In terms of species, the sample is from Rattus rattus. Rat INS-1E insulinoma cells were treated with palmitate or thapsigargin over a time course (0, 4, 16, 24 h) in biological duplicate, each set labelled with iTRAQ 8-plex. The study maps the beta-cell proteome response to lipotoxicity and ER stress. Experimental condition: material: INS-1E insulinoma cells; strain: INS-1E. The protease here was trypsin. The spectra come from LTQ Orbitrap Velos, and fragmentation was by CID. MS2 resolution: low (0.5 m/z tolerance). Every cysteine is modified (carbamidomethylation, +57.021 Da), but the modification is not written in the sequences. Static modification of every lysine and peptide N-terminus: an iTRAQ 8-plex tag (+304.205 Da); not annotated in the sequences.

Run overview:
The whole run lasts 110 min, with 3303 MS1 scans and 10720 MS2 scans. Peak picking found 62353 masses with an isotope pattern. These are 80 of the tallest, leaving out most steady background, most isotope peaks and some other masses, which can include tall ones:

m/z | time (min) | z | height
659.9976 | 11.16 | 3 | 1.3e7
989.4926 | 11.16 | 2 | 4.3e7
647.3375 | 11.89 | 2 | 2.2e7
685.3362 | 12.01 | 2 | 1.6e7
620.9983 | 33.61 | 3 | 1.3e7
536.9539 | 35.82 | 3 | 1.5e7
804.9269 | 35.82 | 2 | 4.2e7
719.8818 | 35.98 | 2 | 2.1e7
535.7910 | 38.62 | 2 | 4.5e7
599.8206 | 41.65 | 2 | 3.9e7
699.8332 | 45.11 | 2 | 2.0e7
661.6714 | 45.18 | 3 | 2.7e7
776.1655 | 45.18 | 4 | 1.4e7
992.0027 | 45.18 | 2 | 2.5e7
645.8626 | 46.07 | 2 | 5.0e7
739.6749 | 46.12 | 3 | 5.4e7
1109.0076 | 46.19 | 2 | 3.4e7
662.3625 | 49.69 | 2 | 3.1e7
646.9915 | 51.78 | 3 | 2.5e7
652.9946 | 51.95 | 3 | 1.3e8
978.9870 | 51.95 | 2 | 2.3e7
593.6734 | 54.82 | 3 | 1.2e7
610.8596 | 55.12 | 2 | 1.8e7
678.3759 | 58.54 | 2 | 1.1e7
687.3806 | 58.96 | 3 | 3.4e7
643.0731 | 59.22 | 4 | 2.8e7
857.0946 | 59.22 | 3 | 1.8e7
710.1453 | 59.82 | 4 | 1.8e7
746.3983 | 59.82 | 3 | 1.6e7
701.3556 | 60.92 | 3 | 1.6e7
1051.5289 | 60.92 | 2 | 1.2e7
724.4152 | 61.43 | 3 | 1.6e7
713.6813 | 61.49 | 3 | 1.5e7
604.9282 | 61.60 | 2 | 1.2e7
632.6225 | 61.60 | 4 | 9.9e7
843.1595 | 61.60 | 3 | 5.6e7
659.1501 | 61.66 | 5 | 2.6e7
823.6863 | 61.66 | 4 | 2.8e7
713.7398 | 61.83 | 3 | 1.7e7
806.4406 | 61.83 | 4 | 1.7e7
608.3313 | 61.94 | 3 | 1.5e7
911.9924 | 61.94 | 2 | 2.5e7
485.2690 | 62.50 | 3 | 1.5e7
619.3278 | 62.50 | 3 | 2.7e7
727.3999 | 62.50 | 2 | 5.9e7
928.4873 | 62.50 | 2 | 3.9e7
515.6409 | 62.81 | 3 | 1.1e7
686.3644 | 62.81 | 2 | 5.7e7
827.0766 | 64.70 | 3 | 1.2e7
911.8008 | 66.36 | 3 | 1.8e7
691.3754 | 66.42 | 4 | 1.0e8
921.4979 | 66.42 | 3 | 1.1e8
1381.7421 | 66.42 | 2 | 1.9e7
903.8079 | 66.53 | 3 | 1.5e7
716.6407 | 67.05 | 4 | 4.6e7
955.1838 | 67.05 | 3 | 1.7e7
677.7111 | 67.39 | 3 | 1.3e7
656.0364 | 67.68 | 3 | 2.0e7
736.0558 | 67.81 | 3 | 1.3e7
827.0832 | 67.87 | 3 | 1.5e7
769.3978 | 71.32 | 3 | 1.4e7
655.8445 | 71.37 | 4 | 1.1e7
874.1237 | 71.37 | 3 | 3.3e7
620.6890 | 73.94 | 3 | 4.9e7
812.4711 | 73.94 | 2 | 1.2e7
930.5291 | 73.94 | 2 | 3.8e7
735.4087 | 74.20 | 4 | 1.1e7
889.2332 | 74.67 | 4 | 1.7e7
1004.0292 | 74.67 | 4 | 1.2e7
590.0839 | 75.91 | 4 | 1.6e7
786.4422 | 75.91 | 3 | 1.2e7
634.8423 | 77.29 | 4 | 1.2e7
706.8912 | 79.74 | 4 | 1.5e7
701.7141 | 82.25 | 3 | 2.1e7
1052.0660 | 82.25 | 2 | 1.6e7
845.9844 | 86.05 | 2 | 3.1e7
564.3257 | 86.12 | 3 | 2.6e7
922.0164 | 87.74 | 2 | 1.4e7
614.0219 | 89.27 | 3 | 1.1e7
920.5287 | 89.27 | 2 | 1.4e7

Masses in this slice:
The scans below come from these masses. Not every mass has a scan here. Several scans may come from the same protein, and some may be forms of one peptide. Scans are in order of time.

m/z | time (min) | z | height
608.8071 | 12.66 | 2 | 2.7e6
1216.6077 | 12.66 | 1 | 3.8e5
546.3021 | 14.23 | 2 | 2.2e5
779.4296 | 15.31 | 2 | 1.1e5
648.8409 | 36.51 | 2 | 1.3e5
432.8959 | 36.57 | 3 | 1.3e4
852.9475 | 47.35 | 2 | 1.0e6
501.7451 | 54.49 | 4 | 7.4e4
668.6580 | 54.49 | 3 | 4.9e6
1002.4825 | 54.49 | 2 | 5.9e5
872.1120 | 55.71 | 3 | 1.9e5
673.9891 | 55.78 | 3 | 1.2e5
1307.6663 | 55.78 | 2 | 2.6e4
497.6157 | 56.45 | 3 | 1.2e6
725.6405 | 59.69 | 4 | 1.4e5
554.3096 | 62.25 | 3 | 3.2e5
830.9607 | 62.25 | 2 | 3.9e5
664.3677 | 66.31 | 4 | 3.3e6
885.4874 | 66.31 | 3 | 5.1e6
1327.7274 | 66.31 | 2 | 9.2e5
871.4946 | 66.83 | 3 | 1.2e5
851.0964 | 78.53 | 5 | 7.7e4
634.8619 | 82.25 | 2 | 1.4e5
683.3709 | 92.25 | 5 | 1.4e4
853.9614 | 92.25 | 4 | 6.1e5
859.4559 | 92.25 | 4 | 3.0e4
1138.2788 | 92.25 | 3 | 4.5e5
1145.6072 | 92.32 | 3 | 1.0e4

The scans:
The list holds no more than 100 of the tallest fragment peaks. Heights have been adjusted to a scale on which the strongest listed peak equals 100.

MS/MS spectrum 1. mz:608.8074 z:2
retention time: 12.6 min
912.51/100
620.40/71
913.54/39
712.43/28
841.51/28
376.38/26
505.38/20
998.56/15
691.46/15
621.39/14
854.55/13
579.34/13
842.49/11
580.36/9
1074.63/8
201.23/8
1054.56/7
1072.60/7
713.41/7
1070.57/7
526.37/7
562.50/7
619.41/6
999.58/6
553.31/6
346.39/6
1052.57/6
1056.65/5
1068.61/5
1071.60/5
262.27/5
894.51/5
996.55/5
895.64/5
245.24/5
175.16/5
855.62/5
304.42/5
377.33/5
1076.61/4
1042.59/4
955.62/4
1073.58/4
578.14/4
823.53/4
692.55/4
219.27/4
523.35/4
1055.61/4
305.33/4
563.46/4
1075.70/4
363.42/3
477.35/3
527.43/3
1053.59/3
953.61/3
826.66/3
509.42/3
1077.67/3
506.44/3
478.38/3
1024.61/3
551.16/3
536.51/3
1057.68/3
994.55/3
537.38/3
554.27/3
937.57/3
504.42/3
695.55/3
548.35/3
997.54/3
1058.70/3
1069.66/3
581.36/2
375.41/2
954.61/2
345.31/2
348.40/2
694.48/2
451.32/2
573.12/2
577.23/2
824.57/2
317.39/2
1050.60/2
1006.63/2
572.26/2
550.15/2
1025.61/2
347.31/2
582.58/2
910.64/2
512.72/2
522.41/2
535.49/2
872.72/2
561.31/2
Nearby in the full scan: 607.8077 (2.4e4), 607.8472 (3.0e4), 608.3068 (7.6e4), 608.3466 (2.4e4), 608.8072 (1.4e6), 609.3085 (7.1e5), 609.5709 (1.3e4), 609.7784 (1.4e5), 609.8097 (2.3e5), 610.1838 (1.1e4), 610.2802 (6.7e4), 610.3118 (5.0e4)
Peak labels: {"620.40": "b3", "712.43": "y6", "841.51": "y7", "376.38": "b1", "505.38": "b2", "691.46": "b4", "621.39": "b3 iso1", "854.55": "b5", "579.34": "y5-H2O", "842.49": "y7 iso1", "713.41": "y6 iso1", "526.37": "y4", "262.27": "y2", "245.24": "y2-NH3", "175.16": "y1", "855.62": "b5 iso1", "377.33": "b1 iso1", "1042.59": "b7", "955.62": "b6", "823.53": "y7-H2O", "692.55": "b4 iso1", "363.42": "y3", "477.35": "a2", "506.44": "b2 iso1", "1024.61": "b7-H2O", "937.57": "b6-H2O", "345.31": "y3-H2O", "694.48": "y6-H2O", "824.57": "y7-H2O iso1", "1025.61": "b7-H2O iso1"}
Putative IDs:
1) AEDAYTSR - 99%
From: Clustered mitochondria protein homolog (Cluh, A0A0U1RRV5, Rattus norvegicus)

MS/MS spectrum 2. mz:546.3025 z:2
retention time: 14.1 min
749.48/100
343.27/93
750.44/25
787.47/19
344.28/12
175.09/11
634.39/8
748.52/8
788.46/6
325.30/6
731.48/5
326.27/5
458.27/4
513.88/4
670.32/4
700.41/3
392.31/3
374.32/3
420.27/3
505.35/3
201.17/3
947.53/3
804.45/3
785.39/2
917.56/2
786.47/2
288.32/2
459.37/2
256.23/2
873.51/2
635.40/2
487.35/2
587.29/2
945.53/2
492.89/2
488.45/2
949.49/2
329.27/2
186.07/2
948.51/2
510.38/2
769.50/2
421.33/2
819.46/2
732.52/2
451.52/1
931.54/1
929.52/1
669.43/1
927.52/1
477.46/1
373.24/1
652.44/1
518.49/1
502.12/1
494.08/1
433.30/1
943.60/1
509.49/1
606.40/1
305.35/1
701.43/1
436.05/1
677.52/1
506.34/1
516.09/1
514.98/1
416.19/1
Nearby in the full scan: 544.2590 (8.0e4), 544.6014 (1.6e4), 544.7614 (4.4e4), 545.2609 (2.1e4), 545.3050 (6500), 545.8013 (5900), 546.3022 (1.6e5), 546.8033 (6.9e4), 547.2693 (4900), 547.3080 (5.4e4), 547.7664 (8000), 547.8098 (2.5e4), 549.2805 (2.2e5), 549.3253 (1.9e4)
Peak labels: {"749.48": "b4", "343.27": "y3", "750.44": "b4 iso1", "175.09": "y1", "634.39": "b3", "325.30": "y3-H2O", "731.48": "b4-H2O", "458.27": "y4", "700.41": "y6", "392.31": "b1", "505.35": "b2", "917.56": "b6", "635.40": "b3 iso1", "732.52": "b4-H2O iso1", "701.43": "y6 iso1", "506.34": "b2 iso1"}
Putative IDs:
1) SIEDPAR - 80%
2) anything else - 20%
From: Echinoderm microtubule-associated protein-like 2 (Eml2, Q6P6T4, Rattus norvegicus), if the peptide is right

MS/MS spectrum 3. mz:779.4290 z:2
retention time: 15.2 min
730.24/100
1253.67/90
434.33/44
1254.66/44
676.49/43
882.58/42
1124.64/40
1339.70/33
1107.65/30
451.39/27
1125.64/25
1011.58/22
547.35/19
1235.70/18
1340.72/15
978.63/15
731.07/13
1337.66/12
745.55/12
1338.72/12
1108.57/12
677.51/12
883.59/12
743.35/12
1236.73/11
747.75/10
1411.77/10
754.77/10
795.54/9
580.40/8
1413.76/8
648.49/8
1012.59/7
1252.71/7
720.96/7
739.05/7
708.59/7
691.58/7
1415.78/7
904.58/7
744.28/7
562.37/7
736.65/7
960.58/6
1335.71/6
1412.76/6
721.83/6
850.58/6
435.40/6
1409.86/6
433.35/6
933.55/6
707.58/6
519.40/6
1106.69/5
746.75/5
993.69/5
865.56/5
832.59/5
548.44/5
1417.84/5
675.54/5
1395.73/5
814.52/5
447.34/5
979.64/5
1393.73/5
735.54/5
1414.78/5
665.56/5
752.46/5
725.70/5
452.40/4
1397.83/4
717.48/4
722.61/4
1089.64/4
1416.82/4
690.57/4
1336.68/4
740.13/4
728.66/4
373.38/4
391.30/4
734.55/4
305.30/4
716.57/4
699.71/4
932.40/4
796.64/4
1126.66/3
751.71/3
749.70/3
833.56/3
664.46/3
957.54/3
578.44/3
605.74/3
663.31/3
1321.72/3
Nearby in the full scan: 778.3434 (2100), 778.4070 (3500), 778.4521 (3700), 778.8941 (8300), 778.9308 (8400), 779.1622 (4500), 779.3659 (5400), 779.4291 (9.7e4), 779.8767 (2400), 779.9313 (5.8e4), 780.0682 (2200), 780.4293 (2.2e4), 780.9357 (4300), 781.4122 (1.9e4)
Peak labels: {"434.33": "b1", "676.49": "b3", "882.58": "y5", "1124.64": "y7", "1107.65": "b7", "451.39": "y1", "1125.64": "y7 iso1", "1011.58": "y6", "547.35": "b2", "978.63": "b6", "745.55": "b4-H2O", "1108.57": "b7 iso1", "677.51": "b3 iso1", "883.59": "y5 iso1", "795.54": "y4", "580.40": "y2", "648.49": "a3", "1012.59": "y6 iso1", "708.59": "y3", "562.37": "y2-H2O", "960.58": "b6-H2O", "850.58": "b5", "435.40": "b1 iso1", "519.40": "a2", "1106.69": "y7-H2O", "746.75": "b4-H2O iso1", "865.56": "y5-NH3", "832.59": "b5-H2O", "548.44": "b2 iso1", "979.64": "b6 iso1", "452.40": "y1 iso1", "1089.64": "b7-H2O", "796.64": "y4 iso1", "833.56": "b5-H2O iso1"}
Putative IDs:
1) ELESSQEK - 99%
From: Neuron navigator 1 (Nav1, D4A5I4, Rattus norvegicus)

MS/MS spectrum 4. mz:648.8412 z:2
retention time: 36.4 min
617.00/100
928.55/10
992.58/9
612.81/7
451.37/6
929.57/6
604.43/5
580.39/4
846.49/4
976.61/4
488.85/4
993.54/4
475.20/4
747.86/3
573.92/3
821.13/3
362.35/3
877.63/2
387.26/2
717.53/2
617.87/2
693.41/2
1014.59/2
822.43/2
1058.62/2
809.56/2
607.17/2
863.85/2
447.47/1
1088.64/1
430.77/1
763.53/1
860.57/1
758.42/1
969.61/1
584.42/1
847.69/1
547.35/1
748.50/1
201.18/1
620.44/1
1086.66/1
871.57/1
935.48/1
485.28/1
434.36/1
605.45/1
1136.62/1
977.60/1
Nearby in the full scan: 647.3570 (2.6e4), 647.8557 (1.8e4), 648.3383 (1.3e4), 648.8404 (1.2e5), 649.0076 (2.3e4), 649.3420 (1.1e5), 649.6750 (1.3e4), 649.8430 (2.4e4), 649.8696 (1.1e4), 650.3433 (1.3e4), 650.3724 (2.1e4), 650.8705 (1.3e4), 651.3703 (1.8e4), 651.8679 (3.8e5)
Peak labels: {"451.37": "y3", "604.43": "b3", "580.39": "y4", "846.49": "b5", "976.61": "b6-NH3", "993.54": "b6", "362.35": "b1", "717.53": "b4", "693.41": "y5", "847.69": "b5 iso1", "605.45": "b3 iso1", "977.60": "b6-NH3 iso1"}
Putative IDs:
1) GLEIEM(+15.99)ER - 90%
From: Polycystin-2 (Pkd2, A6K5R6, Rattus norvegicus)

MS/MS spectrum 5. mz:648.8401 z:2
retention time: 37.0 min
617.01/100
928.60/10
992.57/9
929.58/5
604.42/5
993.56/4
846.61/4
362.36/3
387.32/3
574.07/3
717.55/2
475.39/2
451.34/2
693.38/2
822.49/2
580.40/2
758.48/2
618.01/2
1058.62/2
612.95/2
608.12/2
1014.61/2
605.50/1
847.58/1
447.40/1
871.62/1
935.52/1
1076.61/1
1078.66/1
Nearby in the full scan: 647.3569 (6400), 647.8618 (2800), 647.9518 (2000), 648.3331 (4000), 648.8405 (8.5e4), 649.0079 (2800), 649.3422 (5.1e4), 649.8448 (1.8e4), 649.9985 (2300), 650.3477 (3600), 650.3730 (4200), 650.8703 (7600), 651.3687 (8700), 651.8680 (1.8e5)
The same precursor as scan 4. Shared peaks include scan 4's b1, b3, b4, b5, y3 and y5.
Peak labels: {"604.42": "b3", "846.61": "b5", "362.36": "b1", "717.55": "b4", "475.39": "b2", "451.34": "y3", "693.38": "y5", "822.49": "y6", "605.50": "b3 iso1", "847.58": "b5 iso1", "447.40": "a2"}
Putative IDs:
1) GLEIEM(+15.99)ER - 90%
From: Polycystin-2 (Pkd2, A6K5R6, Rattus norvegicus)

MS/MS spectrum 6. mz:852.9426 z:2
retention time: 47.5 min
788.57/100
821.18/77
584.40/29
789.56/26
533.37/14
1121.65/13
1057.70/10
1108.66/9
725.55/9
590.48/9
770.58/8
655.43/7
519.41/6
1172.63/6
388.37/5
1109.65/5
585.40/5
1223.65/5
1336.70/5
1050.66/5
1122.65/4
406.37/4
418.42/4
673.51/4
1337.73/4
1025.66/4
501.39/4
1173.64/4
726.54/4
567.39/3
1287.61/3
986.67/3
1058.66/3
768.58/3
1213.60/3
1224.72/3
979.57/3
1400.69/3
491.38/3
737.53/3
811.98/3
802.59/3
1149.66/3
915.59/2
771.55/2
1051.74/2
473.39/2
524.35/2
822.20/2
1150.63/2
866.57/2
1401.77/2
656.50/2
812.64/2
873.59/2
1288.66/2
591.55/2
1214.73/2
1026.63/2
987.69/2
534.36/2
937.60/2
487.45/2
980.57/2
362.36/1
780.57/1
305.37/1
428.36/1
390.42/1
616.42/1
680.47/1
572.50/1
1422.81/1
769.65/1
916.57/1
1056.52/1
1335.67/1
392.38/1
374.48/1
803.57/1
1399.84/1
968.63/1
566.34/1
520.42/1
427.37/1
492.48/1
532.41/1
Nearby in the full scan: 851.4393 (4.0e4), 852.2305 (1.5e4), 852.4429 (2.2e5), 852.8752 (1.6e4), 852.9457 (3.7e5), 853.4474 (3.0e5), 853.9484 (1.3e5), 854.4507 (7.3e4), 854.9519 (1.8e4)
Peak labels: {"584.40": "y5", "533.37": "b2", "1121.65": "b8", "655.43": "y6", "1172.63": "y11", "585.40": "y5 iso1", "1050.66": "b7", "1122.65": "b8 iso1", "418.42": "b1", "1025.66": "y10", "1173.64": "y11 iso1", "567.39": "y5-NH3", "1287.61": "y12", "768.58": "y7", "737.53": "b4", "1051.74": "b7 iso1", "656.50": "y6 iso1", "1288.66": "y12 iso1", "1026.63": "y10 iso1", "534.36": "b2 iso1", "769.65": "y7 iso1"}
Putative IDs:
1) LDM(+15.99)GEALAPPSQR - 99%
From: Proline-, glutamic acid- and leucine-rich protein 1 (Pelp1, Q56B11, Rattus norvegicus)

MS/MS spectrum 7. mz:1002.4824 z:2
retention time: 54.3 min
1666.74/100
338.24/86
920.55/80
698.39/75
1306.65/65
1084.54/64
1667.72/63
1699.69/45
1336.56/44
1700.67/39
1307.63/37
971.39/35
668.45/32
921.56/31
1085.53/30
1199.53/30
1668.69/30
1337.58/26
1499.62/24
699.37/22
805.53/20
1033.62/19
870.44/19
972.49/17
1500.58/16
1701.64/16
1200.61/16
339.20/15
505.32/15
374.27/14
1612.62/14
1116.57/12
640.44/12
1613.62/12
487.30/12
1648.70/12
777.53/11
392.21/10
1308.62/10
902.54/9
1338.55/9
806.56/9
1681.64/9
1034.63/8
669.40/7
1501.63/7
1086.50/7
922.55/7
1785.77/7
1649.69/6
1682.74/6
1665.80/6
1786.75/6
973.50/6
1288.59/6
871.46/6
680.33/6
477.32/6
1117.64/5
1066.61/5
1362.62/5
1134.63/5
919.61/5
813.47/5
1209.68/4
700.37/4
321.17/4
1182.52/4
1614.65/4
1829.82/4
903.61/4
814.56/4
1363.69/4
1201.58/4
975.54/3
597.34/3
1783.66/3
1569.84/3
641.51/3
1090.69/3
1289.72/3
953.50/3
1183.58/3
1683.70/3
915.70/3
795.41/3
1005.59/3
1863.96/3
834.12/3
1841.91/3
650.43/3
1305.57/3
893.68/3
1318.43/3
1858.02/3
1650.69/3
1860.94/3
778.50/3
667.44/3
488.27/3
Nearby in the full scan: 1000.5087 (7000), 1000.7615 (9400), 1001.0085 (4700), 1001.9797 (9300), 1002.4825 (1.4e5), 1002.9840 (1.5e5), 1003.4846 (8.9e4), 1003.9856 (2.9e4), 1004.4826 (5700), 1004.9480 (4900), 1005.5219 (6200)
Peak labels: {"1666.74": "b13", "338.24": "y2", "920.55": "b5", "698.39": "y6", "1306.65": "b9", "1084.54": "y10", "1667.72": "b13 iso1", "1336.56": "y12", "1307.63": "b9 iso1", "971.39": "y9", "668.45": "b3", "921.56": "b5 iso1", "1085.53": "y10 iso1", "1199.53": "y11", "1337.58": "y12 iso1", "1499.62": "y13", "699.37": "y6 iso1", "805.53": "b4", "1033.62": "b6", "870.44": "y8", "972.49": "y9 iso1", "1500.58": "y13 iso1", "1200.61": "y11 iso1", "505.32": "b2", "1612.62": "y14", "1116.57": "b7-H2O", "640.44": "a3", "1613.62": "y14 iso1", "487.30": "b2-H2O", "777.53": "a4", "392.21": "b1", "902.54": "b5-H2O", "806.56": "b4 iso1", "1034.63": "b6 iso1", "669.40": "b3 iso1", "871.46": "y8 iso1", "680.33": "y6-H2O", "1066.61": "y10-H2O", "1134.63": "b7", "813.47": "y7", "321.17": "y2-NH3", "1182.52": "y11-NH3", "1829.82": "b14", "903.61": "b5-H2O iso1", "597.34": "y5", "953.50": "y9-H2O", "1183.58": "y11-NH3 iso1", "795.41": "y7-H2O", "1005.59": "a6", "650.43": "b3-H2O", "488.27": "b2-H2O iso1"}
Putative IDs:
1) SLYHDITGDTSGDYR - 99%
From: Annexin (Anxa11, F7FLB7, Rattus norvegicus)

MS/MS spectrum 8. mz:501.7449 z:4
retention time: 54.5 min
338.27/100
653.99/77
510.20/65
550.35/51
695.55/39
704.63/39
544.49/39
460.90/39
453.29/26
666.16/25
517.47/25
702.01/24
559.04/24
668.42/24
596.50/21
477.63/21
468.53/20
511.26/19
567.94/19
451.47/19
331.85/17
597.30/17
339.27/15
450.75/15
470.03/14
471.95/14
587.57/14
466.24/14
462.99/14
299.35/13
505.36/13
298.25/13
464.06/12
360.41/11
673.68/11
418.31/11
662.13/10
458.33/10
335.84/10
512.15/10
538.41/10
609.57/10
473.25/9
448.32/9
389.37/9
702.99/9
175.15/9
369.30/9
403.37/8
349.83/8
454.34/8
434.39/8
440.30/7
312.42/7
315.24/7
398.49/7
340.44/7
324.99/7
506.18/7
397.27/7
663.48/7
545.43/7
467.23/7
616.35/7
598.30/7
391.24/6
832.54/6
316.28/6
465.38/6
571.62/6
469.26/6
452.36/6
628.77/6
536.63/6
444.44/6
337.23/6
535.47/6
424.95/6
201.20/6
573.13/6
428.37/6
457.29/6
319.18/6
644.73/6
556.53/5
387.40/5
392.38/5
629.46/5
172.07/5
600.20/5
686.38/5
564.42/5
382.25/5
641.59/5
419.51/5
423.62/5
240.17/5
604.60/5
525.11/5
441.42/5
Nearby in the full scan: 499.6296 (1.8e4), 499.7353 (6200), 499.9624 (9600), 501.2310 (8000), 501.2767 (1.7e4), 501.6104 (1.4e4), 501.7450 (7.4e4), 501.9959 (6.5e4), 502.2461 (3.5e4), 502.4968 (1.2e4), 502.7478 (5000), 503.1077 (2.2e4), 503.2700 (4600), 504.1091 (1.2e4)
Same neutral mass as scan 7, in a different charge state and at about the same time. The peaks in common include that scan's b2, b3, y2 and y5.
Peak labels: {"338.27": "y2", "653.99": "b9 2+", "510.20": "y4", "695.55": "b10-H2O 2+", "704.63": "b10 2+", "460.90": "b5 2+", "453.29": "y3", "517.47": "b6 2+", "668.42": "b3", "596.50": "b8 2+", "511.26": "y4 iso1", "567.94": "b7 2+", "597.30": "y5", "299.35": "y5 2+", "505.36": "b2", "175.15": "y1", "454.34": "y3 iso1", "598.30": "y5 iso1"}
Putative IDs:
1) SLYHDITGDTSGDYR - 99%
From: Annexin (Anxa11, F7FLB7, Rattus norvegicus)

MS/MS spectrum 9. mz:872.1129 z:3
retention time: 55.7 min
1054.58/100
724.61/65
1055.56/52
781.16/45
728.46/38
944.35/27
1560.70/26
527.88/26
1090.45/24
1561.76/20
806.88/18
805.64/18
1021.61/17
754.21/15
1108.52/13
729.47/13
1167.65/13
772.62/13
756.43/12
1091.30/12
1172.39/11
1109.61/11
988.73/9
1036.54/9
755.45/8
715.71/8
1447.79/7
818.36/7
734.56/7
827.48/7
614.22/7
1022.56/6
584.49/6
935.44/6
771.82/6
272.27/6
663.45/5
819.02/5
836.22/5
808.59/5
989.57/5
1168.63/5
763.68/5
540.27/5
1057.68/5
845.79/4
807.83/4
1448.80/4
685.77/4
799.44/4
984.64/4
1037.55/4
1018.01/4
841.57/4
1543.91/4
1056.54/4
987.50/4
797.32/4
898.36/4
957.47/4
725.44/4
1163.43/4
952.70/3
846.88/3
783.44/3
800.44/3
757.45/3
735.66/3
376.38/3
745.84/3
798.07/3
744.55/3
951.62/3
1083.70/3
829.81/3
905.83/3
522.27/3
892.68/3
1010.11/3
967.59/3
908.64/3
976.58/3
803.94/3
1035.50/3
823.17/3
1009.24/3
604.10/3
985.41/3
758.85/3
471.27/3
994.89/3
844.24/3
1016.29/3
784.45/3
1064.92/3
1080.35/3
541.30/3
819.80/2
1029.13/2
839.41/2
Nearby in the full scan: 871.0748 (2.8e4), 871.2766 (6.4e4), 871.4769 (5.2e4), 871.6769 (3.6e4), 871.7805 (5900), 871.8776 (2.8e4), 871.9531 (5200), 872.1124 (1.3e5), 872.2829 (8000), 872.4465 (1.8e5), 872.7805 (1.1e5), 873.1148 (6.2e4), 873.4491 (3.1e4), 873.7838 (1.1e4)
Peak labels: {"1054.58": "y10", "724.61": "b13 2+", "1055.56": "y10 iso1", "781.16": "b14 2+", "728.46": "y6", "944.35": "b18 2+", "527.88": "y10 2+", "805.64": "b6", "1021.61": "b8", "754.21": "y15 2+", "1108.52": "b9", "729.47": "y6 iso1", "1167.65": "y11", "1172.39": "b22 2+", "1109.61": "b9 iso1", "1036.54": "y10-H2O", "715.71": "b13-H2O 2+", "1447.79": "b13", "734.56": "b5", "1022.56": "b8 iso1", "272.27": "y2", "663.45": "b4", "1168.63": "y11 iso1", "1448.80": "b13 iso1", "799.44": "y7", "957.47": "y9", "735.66": "b5 iso1", "376.38": "b1", "892.68": "b7", "908.64": "b17 2+", "976.58": "y20 2+", "839.41": "y8-NH3"}
Putative IDs:
1) ASSLAASESPGNALPTGAPETEPR - 99%
From: NHS like 3 (Nhsl3, A0A8I6B5N9, Rattus norvegicus)

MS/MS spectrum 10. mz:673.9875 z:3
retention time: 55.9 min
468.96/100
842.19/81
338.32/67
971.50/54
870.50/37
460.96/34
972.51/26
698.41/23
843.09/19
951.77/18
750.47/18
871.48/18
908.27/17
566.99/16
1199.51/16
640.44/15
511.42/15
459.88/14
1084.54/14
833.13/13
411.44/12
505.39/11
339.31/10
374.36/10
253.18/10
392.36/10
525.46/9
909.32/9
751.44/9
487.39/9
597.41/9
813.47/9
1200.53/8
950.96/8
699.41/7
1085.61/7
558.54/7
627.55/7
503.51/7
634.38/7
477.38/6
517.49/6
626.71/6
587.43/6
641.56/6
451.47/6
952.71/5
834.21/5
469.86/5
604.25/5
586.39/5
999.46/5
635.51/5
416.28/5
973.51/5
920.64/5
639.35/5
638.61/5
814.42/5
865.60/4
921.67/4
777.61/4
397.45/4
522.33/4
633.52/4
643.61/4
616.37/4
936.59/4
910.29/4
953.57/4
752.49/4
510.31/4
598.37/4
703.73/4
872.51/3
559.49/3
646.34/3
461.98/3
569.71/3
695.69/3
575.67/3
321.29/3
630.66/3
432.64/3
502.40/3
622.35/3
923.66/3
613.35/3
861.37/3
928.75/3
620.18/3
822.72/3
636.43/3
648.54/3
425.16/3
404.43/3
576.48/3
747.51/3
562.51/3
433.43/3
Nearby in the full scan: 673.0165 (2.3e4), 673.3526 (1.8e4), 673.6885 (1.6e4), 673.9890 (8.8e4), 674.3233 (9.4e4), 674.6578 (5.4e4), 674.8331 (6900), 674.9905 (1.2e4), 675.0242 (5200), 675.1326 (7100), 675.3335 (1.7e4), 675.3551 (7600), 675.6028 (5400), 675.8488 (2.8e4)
Relative to scan 8, the neutral mass is about 15.99 Da heavier. Shared peaks include scan 8's b2, y2, y4 and y5. Shifted by that mass, divided by the ion's charge: that scan's b5 2+ to 468.96, b6 2+ to 525.46.
Peak labels: {"468.96": "b5 2+", "842.19": "b13 2+", "338.32": "y2", "971.50": "y9", "870.50": "y8", "972.51": "y9 iso1", "698.41": "y6", "871.48": "y8 iso1", "566.99": "b7-H2O 2+", "1199.51": "y11", "640.44": "a3", "1084.54": "y10", "833.13": "b13-H2O 2+", "411.44": "b4 2+", "505.39": "b2", "392.36": "b1", "525.46": "b6 2+", "487.39": "b2-H2O", "597.41": "y5", "813.47": "y7", "1200.53": "y11 iso1", "699.41": "y6 iso1", "1085.61": "y10 iso1", "814.42": "y7 iso1", "936.59": "b5", "510.31": "y4", "598.37": "y5 iso1", "923.66": "b14 2+"}
Putative IDs:
1) SLYH(+15.99)DITGDTSGDYR - 70%
2) anything else - 30%
From: Annexin (Anxa11, F7FLB7, Rattus norvegicus), if the peptide is right

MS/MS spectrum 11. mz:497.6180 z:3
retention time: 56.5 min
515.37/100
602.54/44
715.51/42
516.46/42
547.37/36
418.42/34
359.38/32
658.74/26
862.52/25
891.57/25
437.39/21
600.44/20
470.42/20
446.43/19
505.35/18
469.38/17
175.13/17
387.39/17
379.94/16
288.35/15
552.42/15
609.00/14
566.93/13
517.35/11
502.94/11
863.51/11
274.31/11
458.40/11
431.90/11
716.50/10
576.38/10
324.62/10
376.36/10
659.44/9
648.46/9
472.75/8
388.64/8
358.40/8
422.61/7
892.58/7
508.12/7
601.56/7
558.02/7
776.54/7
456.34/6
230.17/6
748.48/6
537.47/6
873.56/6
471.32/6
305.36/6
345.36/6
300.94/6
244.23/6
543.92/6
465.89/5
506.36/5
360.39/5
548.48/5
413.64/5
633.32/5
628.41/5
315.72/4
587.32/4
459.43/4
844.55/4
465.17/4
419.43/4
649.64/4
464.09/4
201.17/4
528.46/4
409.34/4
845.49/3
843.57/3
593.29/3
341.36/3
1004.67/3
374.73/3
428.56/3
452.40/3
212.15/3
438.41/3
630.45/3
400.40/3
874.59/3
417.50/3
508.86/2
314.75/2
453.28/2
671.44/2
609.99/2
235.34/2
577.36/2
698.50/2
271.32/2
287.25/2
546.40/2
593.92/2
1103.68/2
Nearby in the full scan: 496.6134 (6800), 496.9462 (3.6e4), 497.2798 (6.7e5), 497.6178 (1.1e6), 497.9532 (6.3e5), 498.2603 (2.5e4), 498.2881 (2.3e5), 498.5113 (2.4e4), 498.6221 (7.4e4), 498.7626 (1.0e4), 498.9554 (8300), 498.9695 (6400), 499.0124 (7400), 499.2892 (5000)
Peak labels: {"602.54": "b8 2+", "715.51": "y6", "547.37": "b2", "418.42": "b1", "359.38": "y3", "891.57": "b5", "437.39": "b5-H2O 2+", "600.44": "y5", "470.42": "y4-NH3", "446.43": "b5 2+", "469.38": "y4-H2O", "175.13": "y1", "288.35": "y2", "566.93": "b7 2+", "502.94": "b6 2+", "274.31": "b2 2+", "716.50": "y6 iso1", "648.46": "b3", "472.75": "y8 2+", "358.40": "y6 2+", "892.58": "b5 iso1", "601.56": "y5 iso1", "776.54": "b4", "537.47": "y9 2+", "873.56": "b5-H2O", "471.32": "y4-NH3 iso1", "360.39": "y3 iso1", "548.48": "b2 iso1", "419.43": "b1 iso1", "649.64": "b3 iso1", "843.57": "y7", "341.36": "y3-H2O", "1004.67": "b6", "630.45": "b3-H2O", "874.59": "b5-H2O iso1"}
Putative IDs:
1) IETQDIQALR - 99%
From: Malic enzyme (Me2, A0A0G2K502, Rattus norvegicus)

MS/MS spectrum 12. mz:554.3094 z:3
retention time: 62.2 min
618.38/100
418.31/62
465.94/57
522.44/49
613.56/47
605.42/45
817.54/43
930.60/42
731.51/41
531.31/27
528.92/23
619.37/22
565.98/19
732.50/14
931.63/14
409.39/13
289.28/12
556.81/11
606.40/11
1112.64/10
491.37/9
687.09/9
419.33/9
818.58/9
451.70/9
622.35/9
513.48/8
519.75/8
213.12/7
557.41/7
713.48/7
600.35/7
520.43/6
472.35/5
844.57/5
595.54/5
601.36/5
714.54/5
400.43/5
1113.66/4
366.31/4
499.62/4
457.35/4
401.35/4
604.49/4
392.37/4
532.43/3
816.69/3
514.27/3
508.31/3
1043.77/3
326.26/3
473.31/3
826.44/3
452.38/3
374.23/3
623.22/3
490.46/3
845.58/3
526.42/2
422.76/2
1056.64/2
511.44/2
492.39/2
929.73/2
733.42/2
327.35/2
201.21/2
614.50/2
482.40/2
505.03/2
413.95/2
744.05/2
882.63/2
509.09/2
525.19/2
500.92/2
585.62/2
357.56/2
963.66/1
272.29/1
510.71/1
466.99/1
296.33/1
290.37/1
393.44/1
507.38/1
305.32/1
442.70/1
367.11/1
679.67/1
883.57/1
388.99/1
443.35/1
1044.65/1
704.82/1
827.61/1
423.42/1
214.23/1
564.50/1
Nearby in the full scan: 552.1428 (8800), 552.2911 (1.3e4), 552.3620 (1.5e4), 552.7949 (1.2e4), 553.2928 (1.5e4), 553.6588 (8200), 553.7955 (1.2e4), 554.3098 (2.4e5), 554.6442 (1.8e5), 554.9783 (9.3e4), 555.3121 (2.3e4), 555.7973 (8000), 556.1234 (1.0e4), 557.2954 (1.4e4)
Peak labels: {"618.38": "y5", "418.31": "y3", "465.94": "b6 2+", "522.44": "b7 2+", "613.56": "b9-H2O 2+", "605.42": "b3", "817.54": "b5", "930.60": "b6", "731.51": "y6", "531.31": "y4", "528.92": "y9 2+", "619.37": "y5 iso1", "565.98": "b8 2+", "732.50": "y6 iso1", "931.63": "b6 iso1", "409.39": "b5 2+", "289.28": "y2", "556.81": "b8-H2O 2+", "606.40": "b3 iso1", "1112.64": "b8-H2O", "491.37": "b2", "687.09": "b10 2+", "419.33": "y3 iso1", "818.58": "b5 iso1", "622.35": "b9 2+", "513.48": "b7-H2O 2+", "713.48": "y6-H2O", "600.35": "y5-H2O", "844.57": "y7", "366.31": "y6 2+", "392.37": "b1", "532.43": "y4 iso1", "1043.77": "b7", "845.58": "y7 iso1", "422.76": "y7 2+", "1056.64": "y9", "492.39": "b2 iso1", "1044.65": "b7 iso1"}
Putative IDs:
1) SVNPDILSLENR - 99%
From: Telomerase protein component 1 (Tep1, O08653, Rattus norvegicus)

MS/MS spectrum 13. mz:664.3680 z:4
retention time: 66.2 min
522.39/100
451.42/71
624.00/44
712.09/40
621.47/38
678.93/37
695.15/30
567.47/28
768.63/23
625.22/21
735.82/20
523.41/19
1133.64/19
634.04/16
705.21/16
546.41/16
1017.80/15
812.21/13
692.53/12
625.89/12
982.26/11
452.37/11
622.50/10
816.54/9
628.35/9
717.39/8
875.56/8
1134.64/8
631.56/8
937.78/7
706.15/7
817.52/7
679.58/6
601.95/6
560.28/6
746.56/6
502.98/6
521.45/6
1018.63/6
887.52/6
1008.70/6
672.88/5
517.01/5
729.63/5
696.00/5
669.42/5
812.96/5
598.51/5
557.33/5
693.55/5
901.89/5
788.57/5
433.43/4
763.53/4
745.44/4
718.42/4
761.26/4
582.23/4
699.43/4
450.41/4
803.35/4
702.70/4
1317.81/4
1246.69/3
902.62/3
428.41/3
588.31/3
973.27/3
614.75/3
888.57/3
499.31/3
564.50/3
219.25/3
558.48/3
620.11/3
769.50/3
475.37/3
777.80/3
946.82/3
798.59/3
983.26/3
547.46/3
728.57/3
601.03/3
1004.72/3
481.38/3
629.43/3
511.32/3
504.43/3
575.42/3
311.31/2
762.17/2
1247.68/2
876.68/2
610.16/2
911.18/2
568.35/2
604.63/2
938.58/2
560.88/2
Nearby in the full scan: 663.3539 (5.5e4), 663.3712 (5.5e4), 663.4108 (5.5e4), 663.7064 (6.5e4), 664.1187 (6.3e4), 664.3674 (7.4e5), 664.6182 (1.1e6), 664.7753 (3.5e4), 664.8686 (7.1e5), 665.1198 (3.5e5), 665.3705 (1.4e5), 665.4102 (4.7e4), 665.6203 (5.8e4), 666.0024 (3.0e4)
Peak labels: {"522.39": "y2", "451.42": "y1", "624.00": "b9 2+", "621.47": "y3", "695.15": "b11 2+", "567.47": "b8 2+", "768.63": "b12 2+", "523.41": "y2 iso1", "1133.64": "b8", "634.04": "y10 2+", "705.21": "y12 2+", "546.41": "b3", "1017.80": "b18 2+", "812.21": "b13 2+", "692.53": "y4", "982.26": "b17 2+", "452.37": "y1 iso1", "622.50": "y3 iso1", "816.54": "y6-H2O", "875.56": "b6", "1134.64": "b8 iso1", "669.42": "y11 2+", "693.55": "y4 iso1", "763.53": "y5", "1317.81": "b10", "1246.69": "b9", "547.46": "b3 iso1", "1004.72": "b7", "504.43": "y2-H2O", "1247.68": "b9 iso1", "876.68": "b6 iso1"}
Putative IDs:
1) GAILSEEELAAM(+15.99)SPTAAAVAK - 99%
From: Nucleoprotein TPR (Tpr, F1MA98, Rattus norvegicus)

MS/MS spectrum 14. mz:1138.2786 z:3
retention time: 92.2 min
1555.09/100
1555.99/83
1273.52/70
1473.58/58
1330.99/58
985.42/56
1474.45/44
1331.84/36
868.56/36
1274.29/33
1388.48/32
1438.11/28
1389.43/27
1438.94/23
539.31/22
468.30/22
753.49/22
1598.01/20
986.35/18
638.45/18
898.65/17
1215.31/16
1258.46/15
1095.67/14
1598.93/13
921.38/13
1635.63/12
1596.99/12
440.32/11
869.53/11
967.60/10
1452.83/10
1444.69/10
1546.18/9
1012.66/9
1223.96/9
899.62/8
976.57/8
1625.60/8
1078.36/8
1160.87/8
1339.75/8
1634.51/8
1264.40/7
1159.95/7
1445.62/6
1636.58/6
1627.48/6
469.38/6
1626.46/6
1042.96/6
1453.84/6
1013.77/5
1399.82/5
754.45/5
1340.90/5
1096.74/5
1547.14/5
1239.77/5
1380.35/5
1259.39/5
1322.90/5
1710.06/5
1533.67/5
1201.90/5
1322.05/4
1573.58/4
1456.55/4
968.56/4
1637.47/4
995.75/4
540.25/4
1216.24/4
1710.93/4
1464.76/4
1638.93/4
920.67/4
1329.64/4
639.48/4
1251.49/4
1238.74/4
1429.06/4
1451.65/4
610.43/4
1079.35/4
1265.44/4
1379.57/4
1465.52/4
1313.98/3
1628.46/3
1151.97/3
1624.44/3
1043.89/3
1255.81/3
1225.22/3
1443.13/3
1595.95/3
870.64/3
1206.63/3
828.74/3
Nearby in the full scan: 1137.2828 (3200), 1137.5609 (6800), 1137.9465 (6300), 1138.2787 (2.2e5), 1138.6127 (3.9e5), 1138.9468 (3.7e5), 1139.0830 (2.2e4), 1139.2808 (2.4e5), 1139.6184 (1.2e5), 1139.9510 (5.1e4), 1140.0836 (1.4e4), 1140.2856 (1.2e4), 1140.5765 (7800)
Peak labels: {"1273.52": "y23 2+", "1473.58": "y27 2+", "1330.99": "y24 2+", "985.42": "y18 2+", "868.56": "b5", "1388.48": "y25 2+", "1438.11": "y26 2+", "539.31": "b2", "468.30": "b1", "753.49": "b4", "638.45": "b3", "898.65": "y8", "1258.46": "b20 2+", "1095.67": "b7", "440.32": "a1", "869.53": "b5 iso1", "967.60": "b6", "1452.83": "y13-NH3", "1444.69": "b10", "1012.66": "y9", "1223.96": "y22 2+", "899.62": "y8 iso1", "1078.36": "y20 2+", "1159.95": "y21 2+", "1445.62": "b10 iso1", "469.38": "b1 iso1", "1453.84": "y13-NH3 iso1", "1013.77": "y9 iso1", "1399.82": "b23 2+", "754.45": "b4 iso1", "1096.74": "b7 iso1", "1710.06": "y16-NH3", "968.56": "b6 iso1", "540.25": "b2 iso1", "1710.93": "y16-NH3 iso1", "920.67": "y17 2+", "1329.64": "b9", "639.48": "b3 iso1", "1238.74": "y11-NH3", "610.43": "a3", "1255.81": "y11", "828.74": "y15 2+"}
Putative IDs:
1) YAVDDVQYADEIASVLTSRNPSVLLTLR - 99%
From: Xaa-Pro dipeptidase (Pepd, Q5I0D7, Rattus norvegicus)

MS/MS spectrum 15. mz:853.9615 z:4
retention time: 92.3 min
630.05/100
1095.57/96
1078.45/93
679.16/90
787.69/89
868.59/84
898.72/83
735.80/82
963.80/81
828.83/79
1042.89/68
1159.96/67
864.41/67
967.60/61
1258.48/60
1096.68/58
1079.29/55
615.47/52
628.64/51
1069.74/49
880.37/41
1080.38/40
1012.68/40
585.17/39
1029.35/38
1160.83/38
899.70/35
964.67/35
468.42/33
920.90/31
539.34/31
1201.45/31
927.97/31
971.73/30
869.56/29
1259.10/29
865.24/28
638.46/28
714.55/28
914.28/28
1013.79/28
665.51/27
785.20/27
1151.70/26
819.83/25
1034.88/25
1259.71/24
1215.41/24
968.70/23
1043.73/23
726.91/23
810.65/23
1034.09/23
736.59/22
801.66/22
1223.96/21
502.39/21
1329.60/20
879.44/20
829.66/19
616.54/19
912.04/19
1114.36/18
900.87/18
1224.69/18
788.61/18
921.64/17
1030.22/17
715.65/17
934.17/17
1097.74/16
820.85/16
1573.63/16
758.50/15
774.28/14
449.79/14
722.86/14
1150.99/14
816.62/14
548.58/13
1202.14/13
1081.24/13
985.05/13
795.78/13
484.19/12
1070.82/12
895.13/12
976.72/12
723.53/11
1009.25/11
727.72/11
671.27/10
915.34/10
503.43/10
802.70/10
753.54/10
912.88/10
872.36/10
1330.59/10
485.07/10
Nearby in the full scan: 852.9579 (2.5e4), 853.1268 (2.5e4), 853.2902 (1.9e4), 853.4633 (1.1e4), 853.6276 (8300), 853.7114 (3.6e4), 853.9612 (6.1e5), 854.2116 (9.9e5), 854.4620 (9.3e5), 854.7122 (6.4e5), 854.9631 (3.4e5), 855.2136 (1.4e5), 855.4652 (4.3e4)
The same neutral mass as scan 14, at another charge and at about the same time. The peaks in common include that scan's y8, y9, y15 2+, y17 2+, y18 2+, y20 2+, y21 2+ and y22 2+.
Peak labels: {"1095.57": "b7", "1078.45": "y20 2+", "679.16": "y12 2+", "868.59": "b5", "898.72": "y8", "828.83": "y15 2+", "1042.89": "y19 2+", "1159.96": "y21 2+", "864.41": "y16 2+", "967.60": "b6", "1258.48": "b20 2+", "1096.68": "b7 iso1", "615.47": "y5", "628.64": "y11 2+", "1012.68": "y9", "1029.35": "b16 2+", "899.70": "y8 iso1", "468.42": "b1", "920.90": "y17 2+", "539.34": "b2", "1201.45": "b19 2+", "869.56": "b5 iso1", "638.46": "b3", "714.55": "y6", "1013.79": "y9 iso1", "785.20": "y14 2+", "1151.70": "y10-NH3", "968.70": "b6 iso1", "801.66": "y7", "1223.96": "y22 2+", "502.39": "y4", "616.54": "y5 iso1", "449.79": "y8 2+", "985.05": "y18 2+", "802.70": "y7 iso1", "753.54": "b4"}
Putative IDs:
1) YAVDDVQYADEIASVLTSRNPSVLLTLR - 99%
From: Xaa-Pro dipeptidase (Pepd, Q5I0D7, Rattus norvegicus)

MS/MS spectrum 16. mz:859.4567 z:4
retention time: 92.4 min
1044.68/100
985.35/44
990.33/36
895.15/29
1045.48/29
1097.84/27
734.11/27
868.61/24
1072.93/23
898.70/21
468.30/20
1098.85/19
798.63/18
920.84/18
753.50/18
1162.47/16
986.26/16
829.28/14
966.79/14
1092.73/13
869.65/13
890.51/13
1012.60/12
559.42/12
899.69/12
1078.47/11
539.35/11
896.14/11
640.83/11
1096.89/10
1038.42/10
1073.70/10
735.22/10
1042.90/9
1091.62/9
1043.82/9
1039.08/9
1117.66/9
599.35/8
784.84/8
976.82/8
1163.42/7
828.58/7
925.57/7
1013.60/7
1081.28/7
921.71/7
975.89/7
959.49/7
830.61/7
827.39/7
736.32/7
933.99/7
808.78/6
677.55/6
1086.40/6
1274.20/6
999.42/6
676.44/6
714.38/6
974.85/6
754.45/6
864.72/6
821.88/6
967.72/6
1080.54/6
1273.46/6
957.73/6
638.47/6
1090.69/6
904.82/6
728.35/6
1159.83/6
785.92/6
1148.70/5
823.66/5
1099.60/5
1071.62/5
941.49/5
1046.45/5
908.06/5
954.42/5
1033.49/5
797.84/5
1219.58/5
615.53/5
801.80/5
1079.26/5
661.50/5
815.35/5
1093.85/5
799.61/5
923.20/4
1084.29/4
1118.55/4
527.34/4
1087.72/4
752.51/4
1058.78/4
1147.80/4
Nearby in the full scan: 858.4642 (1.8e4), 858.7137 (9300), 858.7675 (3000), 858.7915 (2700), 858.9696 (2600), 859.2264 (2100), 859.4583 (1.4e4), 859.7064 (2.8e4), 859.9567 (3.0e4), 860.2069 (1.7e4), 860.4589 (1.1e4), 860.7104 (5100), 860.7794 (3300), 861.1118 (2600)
Compared with scan 15, the neutral mass is about 21.98 Da heavier. Recurring here: scan 15's y8, y9, y15 2+, y17 2+, y18 2+, y19 2+, y20 2+ and y21 2+. Moved by the same mass: scan 15's b5 to 890.51, b7 to 1117.66.
Peak labels: {"985.35": "y18 2+", "990.33": "y27 3+", "895.15": "y24 3+", "898.70": "y8", "468.30": "b1", "920.84": "y17 2+", "753.50": "b4", "890.51": "b5", "1012.60": "y9", "899.69": "y8 iso1", "1078.47": "y20 2+", "539.35": "b2", "1042.90": "y19 2+", "1117.66": "b7", "828.58": "y15 2+", "1013.60": "y9 iso1", "754.45": "b4 iso1", "638.47": "b3", "1159.83": "y21 2+", "1099.60": "b7-H2O", "615.53": "y5", "1118.55": "b7 iso1"}
Putative IDs:
1) YAVDDVQYADEIASVLTSRNPSVLLTLR with a sodium ion in place of a proton (+21.982 Da) (unlocalised) - 90%
From: Xaa-Pro dipeptidase (Pepd, Q5I0D7, Rattus norvegicus)

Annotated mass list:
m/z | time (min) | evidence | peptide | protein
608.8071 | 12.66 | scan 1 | AEDAYTSR | Cluh
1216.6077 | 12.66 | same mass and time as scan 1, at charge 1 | AEDAYTSR | Cluh
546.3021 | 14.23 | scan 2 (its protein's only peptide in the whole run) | SIEDPAR (uncertain) | Eml2, if the peptide is right (rests on one peptide)
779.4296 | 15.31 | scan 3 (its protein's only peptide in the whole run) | ELESSQEK | Nav1 (rests on one peptide)
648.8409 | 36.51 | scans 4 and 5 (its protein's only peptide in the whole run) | GLEIEM(+15.99)ER | Pkd2 (rests on one peptide)
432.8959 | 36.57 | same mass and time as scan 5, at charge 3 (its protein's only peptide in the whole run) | GLEIEM(+15.99)ER | Pkd2 (rests on one peptide)
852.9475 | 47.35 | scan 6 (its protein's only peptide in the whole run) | LDM(+15.99)GEALAPPSQR | Pelp1 (rests on one peptide)
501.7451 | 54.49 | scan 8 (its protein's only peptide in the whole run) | SLYHDITGDTSGDYR | Anxa11 (rests on one peptide)
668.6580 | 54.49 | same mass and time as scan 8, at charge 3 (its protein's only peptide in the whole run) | SLYHDITGDTSGDYR | Anxa11 (rests on one peptide)
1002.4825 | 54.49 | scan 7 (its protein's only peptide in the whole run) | SLYHDITGDTSGDYR | Anxa11 (rests on one peptide)
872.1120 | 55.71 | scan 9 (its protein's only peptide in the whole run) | ASSLAASESPGNALPTGAPETEPR | Nhsl3 (rests on one peptide)
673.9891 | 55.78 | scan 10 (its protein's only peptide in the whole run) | SLYH(+15.99)DITGDTSGDYR (uncertain) | Anxa11, if the peptide is right (rests on one peptide)
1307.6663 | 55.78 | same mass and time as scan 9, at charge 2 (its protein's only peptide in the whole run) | ASSLAASESPGNALPTGAPETEPR | Nhsl3 (rests on one peptide)
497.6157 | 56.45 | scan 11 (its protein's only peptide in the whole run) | IETQDIQALR | Me2 (rests on one peptide)
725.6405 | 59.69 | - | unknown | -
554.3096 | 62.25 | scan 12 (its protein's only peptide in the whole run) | SVNPDILSLENR | Tep1 (rests on one peptide)
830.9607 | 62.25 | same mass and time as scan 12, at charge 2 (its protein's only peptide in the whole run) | SVNPDILSLENR | Tep1 (rests on one peptide)
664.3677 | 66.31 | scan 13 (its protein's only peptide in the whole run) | GAILSEEELAAM(+15.99)SPTAAAVAK | Tpr (rests on one peptide)
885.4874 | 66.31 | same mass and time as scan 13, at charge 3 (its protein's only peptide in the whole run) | GAILSEEELAAM(+15.99)SPTAAAVAK | Tpr (rests on one peptide)
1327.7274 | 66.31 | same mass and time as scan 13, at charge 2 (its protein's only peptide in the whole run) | GAILSEEELAAM(+15.99)SPTAAAVAK | Tpr (rests on one peptide)
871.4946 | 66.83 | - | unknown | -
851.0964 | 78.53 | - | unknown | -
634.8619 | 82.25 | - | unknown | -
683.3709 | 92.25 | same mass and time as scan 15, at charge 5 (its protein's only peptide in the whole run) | YAVDDVQYADEIASVLTSRNPSVLLTLR | Pepd (rests on one peptide)
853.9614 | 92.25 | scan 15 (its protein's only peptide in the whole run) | YAVDDVQYADEIASVLTSRNPSVLLTLR | Pepd (rests on one peptide)
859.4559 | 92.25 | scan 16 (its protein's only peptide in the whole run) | YAVDDVQYADEIASVLTSRNPSVLLTLR with a sodium ion in place of a proton (+21.982 Da); the site is not settled | Pepd (rests on one peptide)
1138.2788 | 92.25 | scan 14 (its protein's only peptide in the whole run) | YAVDDVQYADEIASVLTSRNPSVLLTLR | Pepd (rests on one peptide)
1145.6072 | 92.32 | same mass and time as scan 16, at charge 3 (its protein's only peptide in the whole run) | YAVDDVQYADEIASVLTSRNPSVLLTLR plus a sodium ion in place of a proton (+21.982 Da), site not determined | Pepd (rests on one peptide)